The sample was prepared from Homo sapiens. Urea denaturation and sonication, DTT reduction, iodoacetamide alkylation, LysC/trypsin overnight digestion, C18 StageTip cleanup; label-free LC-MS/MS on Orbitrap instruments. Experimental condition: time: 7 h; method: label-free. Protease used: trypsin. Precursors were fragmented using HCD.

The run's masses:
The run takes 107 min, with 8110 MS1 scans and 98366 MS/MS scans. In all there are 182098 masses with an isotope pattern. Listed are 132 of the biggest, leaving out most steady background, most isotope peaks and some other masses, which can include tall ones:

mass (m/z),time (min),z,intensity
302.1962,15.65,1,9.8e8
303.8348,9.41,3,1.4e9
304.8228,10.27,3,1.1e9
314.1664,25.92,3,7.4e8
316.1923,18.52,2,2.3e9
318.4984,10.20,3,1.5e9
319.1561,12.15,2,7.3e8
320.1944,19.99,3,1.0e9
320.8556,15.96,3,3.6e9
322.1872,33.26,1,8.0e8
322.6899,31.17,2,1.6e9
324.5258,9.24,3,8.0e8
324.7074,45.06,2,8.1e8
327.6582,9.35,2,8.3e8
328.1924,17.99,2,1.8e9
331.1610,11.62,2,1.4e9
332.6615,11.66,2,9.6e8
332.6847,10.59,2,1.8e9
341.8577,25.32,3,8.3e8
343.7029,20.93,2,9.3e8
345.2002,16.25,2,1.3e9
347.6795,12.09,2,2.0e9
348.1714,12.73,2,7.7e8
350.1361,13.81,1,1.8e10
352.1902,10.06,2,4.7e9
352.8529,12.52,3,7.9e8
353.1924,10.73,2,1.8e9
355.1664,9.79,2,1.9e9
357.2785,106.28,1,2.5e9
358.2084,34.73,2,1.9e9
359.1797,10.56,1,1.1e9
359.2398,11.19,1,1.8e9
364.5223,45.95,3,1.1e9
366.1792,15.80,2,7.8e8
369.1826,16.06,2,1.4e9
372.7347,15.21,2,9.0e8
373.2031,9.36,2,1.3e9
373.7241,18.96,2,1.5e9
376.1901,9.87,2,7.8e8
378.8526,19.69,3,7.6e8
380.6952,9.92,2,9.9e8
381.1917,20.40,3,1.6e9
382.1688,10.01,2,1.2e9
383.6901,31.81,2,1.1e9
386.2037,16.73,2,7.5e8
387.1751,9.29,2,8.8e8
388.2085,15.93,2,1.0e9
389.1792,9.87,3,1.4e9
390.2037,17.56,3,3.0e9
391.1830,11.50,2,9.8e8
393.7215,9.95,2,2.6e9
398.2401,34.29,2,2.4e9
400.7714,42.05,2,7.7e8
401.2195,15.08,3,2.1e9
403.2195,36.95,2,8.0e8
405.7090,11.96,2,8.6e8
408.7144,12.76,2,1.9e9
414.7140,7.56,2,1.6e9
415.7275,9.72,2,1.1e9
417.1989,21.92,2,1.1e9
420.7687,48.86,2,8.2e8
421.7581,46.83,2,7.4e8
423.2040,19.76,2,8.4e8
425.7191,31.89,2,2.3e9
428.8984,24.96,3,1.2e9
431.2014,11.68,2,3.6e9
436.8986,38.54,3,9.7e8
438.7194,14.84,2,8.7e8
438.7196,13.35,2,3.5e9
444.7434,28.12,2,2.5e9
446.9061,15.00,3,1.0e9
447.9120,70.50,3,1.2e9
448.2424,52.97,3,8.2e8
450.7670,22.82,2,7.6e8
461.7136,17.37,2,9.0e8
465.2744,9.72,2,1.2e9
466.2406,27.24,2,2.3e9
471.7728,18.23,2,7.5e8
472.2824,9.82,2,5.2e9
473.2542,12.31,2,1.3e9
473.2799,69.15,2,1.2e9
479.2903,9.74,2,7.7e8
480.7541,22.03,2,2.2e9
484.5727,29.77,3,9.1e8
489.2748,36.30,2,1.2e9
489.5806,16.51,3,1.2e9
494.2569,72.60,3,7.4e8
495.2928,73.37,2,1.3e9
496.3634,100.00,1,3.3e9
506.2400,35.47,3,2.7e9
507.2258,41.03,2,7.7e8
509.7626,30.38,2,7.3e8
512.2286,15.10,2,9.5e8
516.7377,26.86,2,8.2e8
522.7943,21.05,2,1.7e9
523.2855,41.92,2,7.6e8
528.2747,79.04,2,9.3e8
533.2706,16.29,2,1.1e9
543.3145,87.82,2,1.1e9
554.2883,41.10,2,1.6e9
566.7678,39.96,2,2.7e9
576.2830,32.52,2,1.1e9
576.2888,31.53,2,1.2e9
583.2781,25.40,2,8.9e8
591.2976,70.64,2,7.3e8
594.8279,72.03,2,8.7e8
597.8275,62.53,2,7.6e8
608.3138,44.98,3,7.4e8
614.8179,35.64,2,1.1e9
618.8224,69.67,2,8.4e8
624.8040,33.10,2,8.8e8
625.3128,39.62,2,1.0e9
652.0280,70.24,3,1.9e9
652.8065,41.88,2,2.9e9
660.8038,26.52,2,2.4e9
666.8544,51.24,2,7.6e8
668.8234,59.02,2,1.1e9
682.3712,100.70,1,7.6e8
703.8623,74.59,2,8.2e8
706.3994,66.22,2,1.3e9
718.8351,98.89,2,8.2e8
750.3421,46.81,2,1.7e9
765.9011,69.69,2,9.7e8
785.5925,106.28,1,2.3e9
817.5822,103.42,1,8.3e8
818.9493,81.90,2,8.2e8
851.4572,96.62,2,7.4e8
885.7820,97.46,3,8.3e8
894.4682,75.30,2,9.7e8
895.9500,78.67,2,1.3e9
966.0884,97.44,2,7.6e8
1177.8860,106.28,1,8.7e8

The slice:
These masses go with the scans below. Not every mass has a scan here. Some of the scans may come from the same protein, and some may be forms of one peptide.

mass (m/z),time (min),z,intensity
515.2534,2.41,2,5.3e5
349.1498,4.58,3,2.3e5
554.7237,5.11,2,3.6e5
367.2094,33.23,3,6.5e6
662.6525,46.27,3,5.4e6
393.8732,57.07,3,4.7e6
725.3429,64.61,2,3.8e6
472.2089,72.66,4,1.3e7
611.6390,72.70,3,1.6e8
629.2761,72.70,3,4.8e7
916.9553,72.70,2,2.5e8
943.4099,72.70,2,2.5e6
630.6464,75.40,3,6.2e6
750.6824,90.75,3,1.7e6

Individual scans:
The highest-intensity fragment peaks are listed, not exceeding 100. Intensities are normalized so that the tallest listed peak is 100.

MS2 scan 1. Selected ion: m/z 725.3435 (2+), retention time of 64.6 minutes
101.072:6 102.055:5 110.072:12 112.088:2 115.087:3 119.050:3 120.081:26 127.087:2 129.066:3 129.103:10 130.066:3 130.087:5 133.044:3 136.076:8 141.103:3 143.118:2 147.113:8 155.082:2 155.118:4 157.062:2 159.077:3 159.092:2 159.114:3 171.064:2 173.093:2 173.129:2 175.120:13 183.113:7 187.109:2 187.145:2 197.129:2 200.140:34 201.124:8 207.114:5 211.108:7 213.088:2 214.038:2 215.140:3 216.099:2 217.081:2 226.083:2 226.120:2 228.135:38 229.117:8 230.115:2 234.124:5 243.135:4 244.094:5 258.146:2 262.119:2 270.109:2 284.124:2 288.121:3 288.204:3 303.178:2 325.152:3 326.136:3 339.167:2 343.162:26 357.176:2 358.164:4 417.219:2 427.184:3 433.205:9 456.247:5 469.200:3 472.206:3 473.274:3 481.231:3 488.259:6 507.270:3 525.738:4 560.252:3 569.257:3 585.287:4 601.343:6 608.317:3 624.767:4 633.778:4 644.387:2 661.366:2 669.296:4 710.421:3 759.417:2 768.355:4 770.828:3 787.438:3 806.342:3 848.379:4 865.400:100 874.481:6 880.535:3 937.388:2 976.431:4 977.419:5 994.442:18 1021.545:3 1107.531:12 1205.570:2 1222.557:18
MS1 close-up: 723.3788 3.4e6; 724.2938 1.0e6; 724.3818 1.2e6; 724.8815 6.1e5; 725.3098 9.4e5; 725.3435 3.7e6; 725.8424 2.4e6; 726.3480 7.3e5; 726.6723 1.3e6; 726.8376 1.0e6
Assignments:
mz,ion
101.072,Imm-Q
102.055,Imm-E
112.088,Imm-R-NH3
120.081,Imm-F
133.044,Imm-C(cam)
159.077,int. TG
175.120,y1
200.140,a2
201.124,int. LD-CO
211.108,b2-NH3
215.140,int. LE-CO
228.135,b2
229.117,int. LD
243.135,int. LE
303.178,y2
325.152,b3-H2O
326.136,b3-NH3
343.162,b3
358.164,int. DLE
433.205,y7²⁺
456.247,b4
507.270,y4
585.287,b5
608.317,y5
768.355,y6
848.379,y7-NH3
865.400,y7
976.431,y8-H2O
977.419,y8-NH3
994.442,y8
1107.531,y9
1222.557,y10
Peptide: NLDLEPC(+57.02)TGFQR
How sure: 0.99

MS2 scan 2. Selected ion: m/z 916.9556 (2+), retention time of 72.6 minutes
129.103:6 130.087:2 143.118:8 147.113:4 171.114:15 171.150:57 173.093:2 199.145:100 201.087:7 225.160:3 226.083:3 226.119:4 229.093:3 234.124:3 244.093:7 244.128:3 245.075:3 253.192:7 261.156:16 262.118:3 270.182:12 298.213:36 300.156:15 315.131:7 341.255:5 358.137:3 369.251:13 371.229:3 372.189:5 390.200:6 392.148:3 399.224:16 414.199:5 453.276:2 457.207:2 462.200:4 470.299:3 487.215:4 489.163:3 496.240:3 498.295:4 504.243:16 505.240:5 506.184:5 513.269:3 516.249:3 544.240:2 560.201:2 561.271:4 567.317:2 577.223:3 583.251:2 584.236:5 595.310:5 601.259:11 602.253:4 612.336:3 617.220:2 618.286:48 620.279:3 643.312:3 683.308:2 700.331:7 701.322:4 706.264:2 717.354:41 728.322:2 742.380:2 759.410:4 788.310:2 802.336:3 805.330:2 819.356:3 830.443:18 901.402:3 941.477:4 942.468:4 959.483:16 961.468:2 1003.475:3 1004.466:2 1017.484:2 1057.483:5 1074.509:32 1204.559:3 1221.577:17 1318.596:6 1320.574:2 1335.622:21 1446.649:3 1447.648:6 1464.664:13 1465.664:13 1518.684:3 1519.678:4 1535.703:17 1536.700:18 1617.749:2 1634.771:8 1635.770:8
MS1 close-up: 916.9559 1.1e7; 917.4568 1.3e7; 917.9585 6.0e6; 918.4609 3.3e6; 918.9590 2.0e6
Assignments:
mz,ion
129.103,y1-H2O
130.087,y1-NH3
143.118,int. VA-CO
147.113,y1
171.114,int. VA
171.150,a2
173.093,int. AE-CO
199.145,b2
201.087,int. AE
226.083,int. EN-H2O
229.093,int. NN
234.124,int. NF-CO
244.093,int. EN
244.128,y2-NH3
245.075,int. DE
261.156,y2
262.118,int. NF
270.182,int. VVA
298.213,b3
300.156,int. VAE
315.131,int. AEN
341.255,a4
358.137,int. NNE
369.251,b4
372.189,y3-H2O
390.200,y3
392.148,int. FDE
399.224,int. VVAE
414.199,int. VAEN
457.207,int. VNNE
462.200,int. AENF
470.299,a5
487.215,y4-NH3
498.295,b5
504.243,y4
595.310,b6-NH3
601.259,y5-NH3
612.336,b6
618.286,y5
700.331,y6-NH3
717.354,y6
742.380,b7-NH3
759.410,b7
830.443,y7
941.477,y8-H2O
959.483,y8
1003.475,b9
1057.483,y9-NH3
1074.509,y9
1204.559,y10-NH3
1221.577,y10
1318.596,y11-NH3
1335.622,y11
1446.649,y12-H2O
1447.648,y12-NH3
1464.664,y12
1465.664,y12+i
1518.684,y13-NH3
1519.678,y13-NH3+i
1535.703,y13
1536.700,y13+i
1617.749,y14-NH3
1634.771,y14
1635.770,y14+i
Peptide: VVVAENFDEIVNNENK
How sure: 0.99

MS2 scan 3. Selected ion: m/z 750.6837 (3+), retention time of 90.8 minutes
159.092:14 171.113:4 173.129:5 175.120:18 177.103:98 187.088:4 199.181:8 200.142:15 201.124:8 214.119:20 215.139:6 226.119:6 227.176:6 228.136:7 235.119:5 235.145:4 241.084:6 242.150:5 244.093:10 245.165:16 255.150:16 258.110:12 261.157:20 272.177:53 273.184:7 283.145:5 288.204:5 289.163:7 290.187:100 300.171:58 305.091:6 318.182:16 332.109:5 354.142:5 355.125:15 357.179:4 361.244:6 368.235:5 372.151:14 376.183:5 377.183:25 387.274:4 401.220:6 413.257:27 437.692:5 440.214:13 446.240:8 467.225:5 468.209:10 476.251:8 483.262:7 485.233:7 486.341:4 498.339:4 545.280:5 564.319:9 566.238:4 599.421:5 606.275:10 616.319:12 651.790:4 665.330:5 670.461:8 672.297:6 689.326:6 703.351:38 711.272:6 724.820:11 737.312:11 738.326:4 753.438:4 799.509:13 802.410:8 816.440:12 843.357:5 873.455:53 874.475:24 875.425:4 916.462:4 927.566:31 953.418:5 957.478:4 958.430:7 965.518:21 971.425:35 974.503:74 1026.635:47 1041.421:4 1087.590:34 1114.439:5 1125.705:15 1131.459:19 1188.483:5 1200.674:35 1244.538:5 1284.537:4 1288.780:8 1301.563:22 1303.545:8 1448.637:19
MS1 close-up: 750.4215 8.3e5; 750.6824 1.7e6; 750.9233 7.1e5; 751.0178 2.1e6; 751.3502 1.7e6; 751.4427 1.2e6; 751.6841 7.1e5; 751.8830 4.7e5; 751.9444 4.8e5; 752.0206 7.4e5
Assignments:
mz,ion
177.103,a1
261.157,y2
290.187,a2
300.171,b2-H2O
318.182,b2
354.142,int. QEN-H2O
357.179,int. ENI
372.151,int. QEN
376.183,y3
437.692,y7²⁺
446.240,b3
485.233,int. IQEN
566.238,y9²⁺
606.275,y5
672.297,b5-NH3
689.326,b5
724.820,y12²⁺
737.312,y6
802.410,b6
953.418,y8-H2O
958.430,y16-NH3²⁺
971.425,y8
1114.439,y9-NH3
1131.459,y9
1244.538,y10
1284.537,y11-NH3
1301.563,y11
1448.637,y12
Peptide: (+57.02)-FIQENIFGIC(+57.02)PHMTEDNK
How sure: 0.70
Not ruled out: none of these (prob. 0.30)

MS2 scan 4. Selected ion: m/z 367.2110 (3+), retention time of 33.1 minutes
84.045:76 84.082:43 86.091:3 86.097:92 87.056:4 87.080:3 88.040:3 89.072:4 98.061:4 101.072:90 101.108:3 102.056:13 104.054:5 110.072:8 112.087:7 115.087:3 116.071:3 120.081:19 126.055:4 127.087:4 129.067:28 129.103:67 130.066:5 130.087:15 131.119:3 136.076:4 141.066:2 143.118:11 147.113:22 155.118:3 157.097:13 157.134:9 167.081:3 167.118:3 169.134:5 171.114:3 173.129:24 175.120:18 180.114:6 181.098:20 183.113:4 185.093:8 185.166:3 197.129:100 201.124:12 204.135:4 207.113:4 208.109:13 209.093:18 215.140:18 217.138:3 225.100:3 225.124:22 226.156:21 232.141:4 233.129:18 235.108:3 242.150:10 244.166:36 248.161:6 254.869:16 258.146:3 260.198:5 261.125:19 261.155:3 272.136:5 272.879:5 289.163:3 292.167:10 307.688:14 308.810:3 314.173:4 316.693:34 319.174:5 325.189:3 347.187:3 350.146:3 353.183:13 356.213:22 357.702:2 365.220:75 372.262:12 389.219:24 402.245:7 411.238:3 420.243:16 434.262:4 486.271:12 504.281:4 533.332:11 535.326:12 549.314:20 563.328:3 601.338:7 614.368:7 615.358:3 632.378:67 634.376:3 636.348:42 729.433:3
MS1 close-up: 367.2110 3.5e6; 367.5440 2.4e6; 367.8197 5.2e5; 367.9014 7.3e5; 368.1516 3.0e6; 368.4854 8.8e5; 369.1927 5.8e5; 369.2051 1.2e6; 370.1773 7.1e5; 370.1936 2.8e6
Assignments: nothing assigned
Peptide: none found

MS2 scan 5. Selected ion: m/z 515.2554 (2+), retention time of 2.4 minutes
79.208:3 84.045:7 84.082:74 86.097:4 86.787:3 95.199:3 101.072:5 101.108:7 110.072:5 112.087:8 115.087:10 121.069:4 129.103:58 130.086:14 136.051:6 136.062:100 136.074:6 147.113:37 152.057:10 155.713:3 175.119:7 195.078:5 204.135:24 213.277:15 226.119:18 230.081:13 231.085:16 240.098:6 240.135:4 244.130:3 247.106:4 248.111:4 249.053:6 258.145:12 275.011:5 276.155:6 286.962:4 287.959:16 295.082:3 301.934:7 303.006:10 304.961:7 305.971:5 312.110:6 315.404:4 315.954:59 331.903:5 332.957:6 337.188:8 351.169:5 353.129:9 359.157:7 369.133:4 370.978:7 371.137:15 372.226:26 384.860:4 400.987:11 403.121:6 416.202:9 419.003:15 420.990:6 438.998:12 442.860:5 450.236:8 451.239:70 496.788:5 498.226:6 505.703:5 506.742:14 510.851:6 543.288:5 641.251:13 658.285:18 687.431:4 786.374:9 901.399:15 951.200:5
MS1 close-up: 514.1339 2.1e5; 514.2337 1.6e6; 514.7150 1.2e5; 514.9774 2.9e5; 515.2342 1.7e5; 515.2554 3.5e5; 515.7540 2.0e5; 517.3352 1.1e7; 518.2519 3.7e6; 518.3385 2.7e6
Assignments:
mz,ion
84.045,Imm-Q-NH3
84.082,Imm-K-NH3
101.072,Imm-Q
101.108,a1
129.103,y1-H2O
130.086,y1-NH3
147.113,y1
226.119,b2-H2O
244.130,b2
258.145,y2-NH3
359.157,b3
372.226,y3
506.742,prec-NH3²⁺
543.288,y5
641.251,b6-NH3
658.285,b6
786.374,y7
901.399,y8
Peptide: KDDQGNPQK
How sure: 0.90

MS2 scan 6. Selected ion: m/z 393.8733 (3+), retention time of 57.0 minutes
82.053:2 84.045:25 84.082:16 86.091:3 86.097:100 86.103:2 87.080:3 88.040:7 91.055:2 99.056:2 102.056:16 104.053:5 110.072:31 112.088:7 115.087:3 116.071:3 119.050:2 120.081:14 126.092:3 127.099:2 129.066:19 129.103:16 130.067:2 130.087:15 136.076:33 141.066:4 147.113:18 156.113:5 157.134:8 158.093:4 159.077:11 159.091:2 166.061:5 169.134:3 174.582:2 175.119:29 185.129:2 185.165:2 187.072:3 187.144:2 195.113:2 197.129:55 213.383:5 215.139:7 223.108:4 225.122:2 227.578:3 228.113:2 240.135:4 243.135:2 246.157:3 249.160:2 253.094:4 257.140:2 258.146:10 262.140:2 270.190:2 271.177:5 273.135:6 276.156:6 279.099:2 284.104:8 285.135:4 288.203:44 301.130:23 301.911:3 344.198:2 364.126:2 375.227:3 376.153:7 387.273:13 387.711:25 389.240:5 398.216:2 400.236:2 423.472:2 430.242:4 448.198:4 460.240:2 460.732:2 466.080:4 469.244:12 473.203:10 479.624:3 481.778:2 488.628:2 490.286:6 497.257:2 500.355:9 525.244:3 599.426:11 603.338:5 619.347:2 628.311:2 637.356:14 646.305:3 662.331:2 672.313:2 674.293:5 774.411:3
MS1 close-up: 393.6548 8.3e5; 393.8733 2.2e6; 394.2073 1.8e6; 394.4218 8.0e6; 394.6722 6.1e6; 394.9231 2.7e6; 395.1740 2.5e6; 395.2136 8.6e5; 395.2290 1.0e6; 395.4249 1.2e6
Assignments:
mz,ion
84.045,Imm-E-H2O
84.082,Imm-K-NH3
86.097,Imm-L/I
102.056,a1
110.072,Imm-H
120.081,Imm-F
129.103,y1-H2O
130.067,y2-NH3²⁺
130.087,y1-NH3
136.076,Imm-Y
147.113,y1
215.139,a2
225.122,b2-H2O
243.135,b2
257.140,int. HF-CO
258.146,y2-H2O
273.135,int. YH-CO
276.156,y2
285.135,int. HF
301.130,int. YH
387.711,y6²⁺
389.240,y3
448.198,int. YHF
460.240,y7-H2O²⁺
460.732,y7-NH3²⁺
469.244,y7²⁺
490.286,y4
525.244,b4-H2O
619.347,y5-H2O
637.356,y5
672.313,b5-H2O
774.411,y6
Peptide: EIYHFTLEK
How sure: 0.99

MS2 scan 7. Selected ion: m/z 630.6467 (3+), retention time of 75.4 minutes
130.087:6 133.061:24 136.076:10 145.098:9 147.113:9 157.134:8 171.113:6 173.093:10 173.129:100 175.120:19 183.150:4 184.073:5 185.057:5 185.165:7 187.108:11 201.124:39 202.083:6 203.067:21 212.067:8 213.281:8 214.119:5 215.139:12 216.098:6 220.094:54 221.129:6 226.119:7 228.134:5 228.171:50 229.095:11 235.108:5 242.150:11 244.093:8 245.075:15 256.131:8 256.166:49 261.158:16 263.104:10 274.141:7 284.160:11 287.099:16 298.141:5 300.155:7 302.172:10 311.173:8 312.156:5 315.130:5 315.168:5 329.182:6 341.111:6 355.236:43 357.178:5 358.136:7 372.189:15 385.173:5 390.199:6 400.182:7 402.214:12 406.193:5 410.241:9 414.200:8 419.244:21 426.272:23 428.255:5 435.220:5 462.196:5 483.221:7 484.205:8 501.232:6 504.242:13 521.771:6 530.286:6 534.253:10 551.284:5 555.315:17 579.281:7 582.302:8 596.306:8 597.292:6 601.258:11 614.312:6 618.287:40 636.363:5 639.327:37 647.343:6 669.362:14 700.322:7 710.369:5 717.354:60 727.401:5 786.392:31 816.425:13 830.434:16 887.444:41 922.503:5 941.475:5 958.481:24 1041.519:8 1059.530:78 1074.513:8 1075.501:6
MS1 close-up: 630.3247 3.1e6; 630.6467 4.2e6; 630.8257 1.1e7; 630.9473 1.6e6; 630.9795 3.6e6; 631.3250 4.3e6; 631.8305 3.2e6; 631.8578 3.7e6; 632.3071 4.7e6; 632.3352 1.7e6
Against scan 2, this peptide measures about 57.02 Da heavier. The peaks in common include scan 2's y1, y2, y3, y4, y5, y6, y7 and y9. Shifted by that mass: scan 2's b2 to 256.166, b3 to 355.236, b4 to 426.272, b5 to 555.315, b6 to 669.362.
Assignments:
mz,ion
130.087,y1-NH3
147.113,y1
228.171,a2
256.166,b2
261.158,y2
300.155,int. VAE
315.130,int. AEN
355.236,b3
358.136,int. NNE
372.189,y3-H2O
390.199,y3
414.200,int. VAEN
426.272,b4
504.242,y4
555.315,b5
601.258,y5-NH3
618.287,y5
669.362,b6
700.322,y6-NH3
717.354,y6
816.425,b7
830.434,y7
941.475,y8-H2O
1074.513,y9
Peptide: (+57.02)-VVVAENFDEIVNNENK
How sure: 0.75
Not ruled out: none of these (prob. 0.25)

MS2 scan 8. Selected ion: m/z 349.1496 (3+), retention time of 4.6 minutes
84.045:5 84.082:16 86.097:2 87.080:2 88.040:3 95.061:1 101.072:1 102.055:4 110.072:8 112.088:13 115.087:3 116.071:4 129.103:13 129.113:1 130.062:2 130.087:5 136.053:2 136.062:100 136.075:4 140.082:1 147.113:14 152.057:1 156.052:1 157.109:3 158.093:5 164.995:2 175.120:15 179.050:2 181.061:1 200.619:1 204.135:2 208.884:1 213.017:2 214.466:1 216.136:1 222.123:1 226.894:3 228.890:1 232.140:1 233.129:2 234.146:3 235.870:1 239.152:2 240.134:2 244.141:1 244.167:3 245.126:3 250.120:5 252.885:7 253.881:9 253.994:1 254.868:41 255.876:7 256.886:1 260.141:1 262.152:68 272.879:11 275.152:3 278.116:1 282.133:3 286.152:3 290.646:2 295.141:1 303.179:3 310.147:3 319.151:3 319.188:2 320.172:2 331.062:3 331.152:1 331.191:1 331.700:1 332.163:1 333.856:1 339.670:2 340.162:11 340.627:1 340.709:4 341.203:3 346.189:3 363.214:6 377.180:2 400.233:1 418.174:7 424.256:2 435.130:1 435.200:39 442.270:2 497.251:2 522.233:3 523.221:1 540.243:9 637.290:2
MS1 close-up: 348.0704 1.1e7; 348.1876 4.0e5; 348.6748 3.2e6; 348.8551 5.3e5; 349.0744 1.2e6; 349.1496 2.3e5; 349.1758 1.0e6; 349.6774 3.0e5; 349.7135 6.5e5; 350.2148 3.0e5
Assignments: nothing assigned
Peptide: unassigned

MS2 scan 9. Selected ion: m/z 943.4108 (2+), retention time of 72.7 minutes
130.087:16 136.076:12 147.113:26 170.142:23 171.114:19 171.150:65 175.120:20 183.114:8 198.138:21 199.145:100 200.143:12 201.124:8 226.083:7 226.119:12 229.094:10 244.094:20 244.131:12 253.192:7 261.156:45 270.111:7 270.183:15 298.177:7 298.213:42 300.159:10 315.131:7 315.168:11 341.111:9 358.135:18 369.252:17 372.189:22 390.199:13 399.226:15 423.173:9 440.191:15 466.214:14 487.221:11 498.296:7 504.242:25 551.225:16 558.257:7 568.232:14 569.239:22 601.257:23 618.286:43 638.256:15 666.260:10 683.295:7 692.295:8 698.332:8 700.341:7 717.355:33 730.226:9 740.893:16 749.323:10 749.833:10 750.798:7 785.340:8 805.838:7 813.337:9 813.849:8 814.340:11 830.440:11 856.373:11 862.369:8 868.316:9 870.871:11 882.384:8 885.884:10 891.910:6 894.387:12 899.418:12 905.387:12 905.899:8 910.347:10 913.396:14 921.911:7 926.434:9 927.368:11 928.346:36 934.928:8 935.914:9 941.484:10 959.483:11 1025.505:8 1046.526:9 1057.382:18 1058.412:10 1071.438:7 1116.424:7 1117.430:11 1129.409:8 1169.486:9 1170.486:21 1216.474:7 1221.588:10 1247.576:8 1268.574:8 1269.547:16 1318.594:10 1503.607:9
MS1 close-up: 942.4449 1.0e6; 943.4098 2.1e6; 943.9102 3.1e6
Against scan 2, the neutral mass is about 52.91 Da heavier. Shared peaks include scan 2's y2, y3, y4, y5, y6, y7, y8 and y10.
Assignments:
mz,ion
130.087,y1-NH3
147.113,y1
171.150,a2
199.145,b2
244.131,y2-NH3
261.156,y2
270.183,int. VVA
298.213,b3
358.135,int. NNE
369.252,b4
372.189,y3-H2O
390.199,y3
487.221,y4-NH3
504.242,y4
601.257,y5-NH3
618.286,y5
717.355,y6
830.440,y7
959.483,y8
1221.588,y10
1318.594,y11-NH3
Peptide: VVVAENFDEIVNNENK with an iron(III) ion in place of three protons (+52.911 Da) (unlocalised)
How sure: 0.90

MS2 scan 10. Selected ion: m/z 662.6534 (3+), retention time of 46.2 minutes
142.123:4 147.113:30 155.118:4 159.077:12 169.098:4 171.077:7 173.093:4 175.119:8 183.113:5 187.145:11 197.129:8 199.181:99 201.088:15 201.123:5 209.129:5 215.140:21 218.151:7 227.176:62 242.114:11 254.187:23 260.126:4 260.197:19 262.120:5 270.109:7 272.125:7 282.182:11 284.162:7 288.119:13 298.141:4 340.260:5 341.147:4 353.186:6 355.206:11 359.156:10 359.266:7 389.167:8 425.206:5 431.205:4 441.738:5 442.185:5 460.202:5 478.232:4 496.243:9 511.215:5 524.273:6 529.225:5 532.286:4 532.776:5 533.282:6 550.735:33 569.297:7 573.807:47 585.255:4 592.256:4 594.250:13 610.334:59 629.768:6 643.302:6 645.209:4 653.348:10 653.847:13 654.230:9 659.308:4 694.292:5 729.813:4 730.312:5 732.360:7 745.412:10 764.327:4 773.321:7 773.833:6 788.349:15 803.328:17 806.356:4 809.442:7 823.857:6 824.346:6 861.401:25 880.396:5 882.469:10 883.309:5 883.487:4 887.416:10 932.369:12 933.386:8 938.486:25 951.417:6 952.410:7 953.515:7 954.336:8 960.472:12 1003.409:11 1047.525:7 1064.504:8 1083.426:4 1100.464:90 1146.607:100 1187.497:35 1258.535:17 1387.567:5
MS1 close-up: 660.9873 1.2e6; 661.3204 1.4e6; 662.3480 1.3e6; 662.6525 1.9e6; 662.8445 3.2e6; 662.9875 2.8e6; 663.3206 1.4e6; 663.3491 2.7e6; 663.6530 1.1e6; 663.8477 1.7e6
Assignments:
mz,ion
147.113,y1
199.181,a2
201.123,y2-NH3
218.151,y2
227.176,b2
242.114,int. TSA-H2O
260.126,int. TSA
270.109,int. SAE-H2O
272.125,int. AEA
288.119,int. SAE
298.141,int. PAE
340.260,b3
355.206,y3
359.156,int. SAEA
389.167,int. TSAE
550.735,y9²⁺
585.255,y10-H2O²⁺
594.250,y10²⁺
629.768,y11²⁺
643.302,y5
694.292,y12²⁺
729.813,y13²⁺
730.312,y13²⁺+i
764.327,y14-H2O²⁺
773.321,y14²⁺
803.328,y6
823.857,y15²⁺
880.396,y16²⁺
932.369,y7
1003.409,y8
1083.426,y9-NH3
1100.464,y9
1187.497,y10
1258.535,y11
1387.567,y12
Peptide: LIITSAEASPAEC(+57.02)C(+57.02)QHAK
How sure: 0.99
Likely interfering peptide: ELQAHGADELLK, charge 2, m/z 662.35; its peaks: y2 260.197, y7 745.412, y8 882.469, b9 951.417, b10 1064.504

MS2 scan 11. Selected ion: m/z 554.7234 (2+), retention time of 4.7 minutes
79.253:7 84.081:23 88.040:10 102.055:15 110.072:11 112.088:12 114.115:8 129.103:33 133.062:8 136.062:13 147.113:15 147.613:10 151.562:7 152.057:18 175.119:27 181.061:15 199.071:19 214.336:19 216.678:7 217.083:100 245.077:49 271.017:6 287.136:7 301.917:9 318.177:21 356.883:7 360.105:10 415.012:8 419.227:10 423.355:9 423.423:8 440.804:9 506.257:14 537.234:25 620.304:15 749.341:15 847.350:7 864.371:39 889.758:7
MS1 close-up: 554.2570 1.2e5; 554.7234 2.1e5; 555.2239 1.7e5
Assignments:
mz,ion
84.081,Imm-K-NH3
88.040,a1
102.055,Imm-E
129.103,y1-H2O
147.113,y1
217.083,a2
245.077,b2
318.177,y3
360.105,b3
419.227,y4
506.257,y5
620.304,y6
749.341,y7
847.350,y8-NH3
864.371,y8
Peptide: DEDENSTGNK
How sure: 0.99

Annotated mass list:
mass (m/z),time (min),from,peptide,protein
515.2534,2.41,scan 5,KDDQGNPQK,NOL8
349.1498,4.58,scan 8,unknown,-
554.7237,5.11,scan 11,DEDENSTGNK,SMARCC2
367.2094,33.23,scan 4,unknown,-
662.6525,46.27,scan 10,LIITSAEASPAEC(+57.02)C(+57.02)QHAK,GAPVD1
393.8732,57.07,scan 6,EIYHFTLEK,COPS4
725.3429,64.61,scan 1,NLDLEPC(+57.02)TGFQR,PARN
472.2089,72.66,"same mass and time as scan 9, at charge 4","VVVAENFDEIVNNENK plus an iron(III) ion in place of three protons (+52.911 Da), site not determined",PDIA3
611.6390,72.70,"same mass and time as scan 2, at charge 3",VVVAENFDEIVNNENK,PDIA3
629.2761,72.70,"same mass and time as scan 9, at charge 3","VVVAENFDEIVNNENK plus an iron(III) ion in place of three protons (+52.911 Da), site not determined",PDIA3
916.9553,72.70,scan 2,VVVAENFDEIVNNENK,PDIA3
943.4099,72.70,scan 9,VVVAENFDEIVNNENK with an iron(III) ion in place of three protons (+52.911 Da) (unlocalised),PDIA3
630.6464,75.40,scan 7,(+57.02)-VVVAENFDEIVNNENK (uncertain),"PDIA3, if the peptide is right"
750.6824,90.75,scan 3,(+57.02)-FIQENIFGIC(+57.02)PHMTEDNK (uncertain),"PDIA3, if the peptide is right"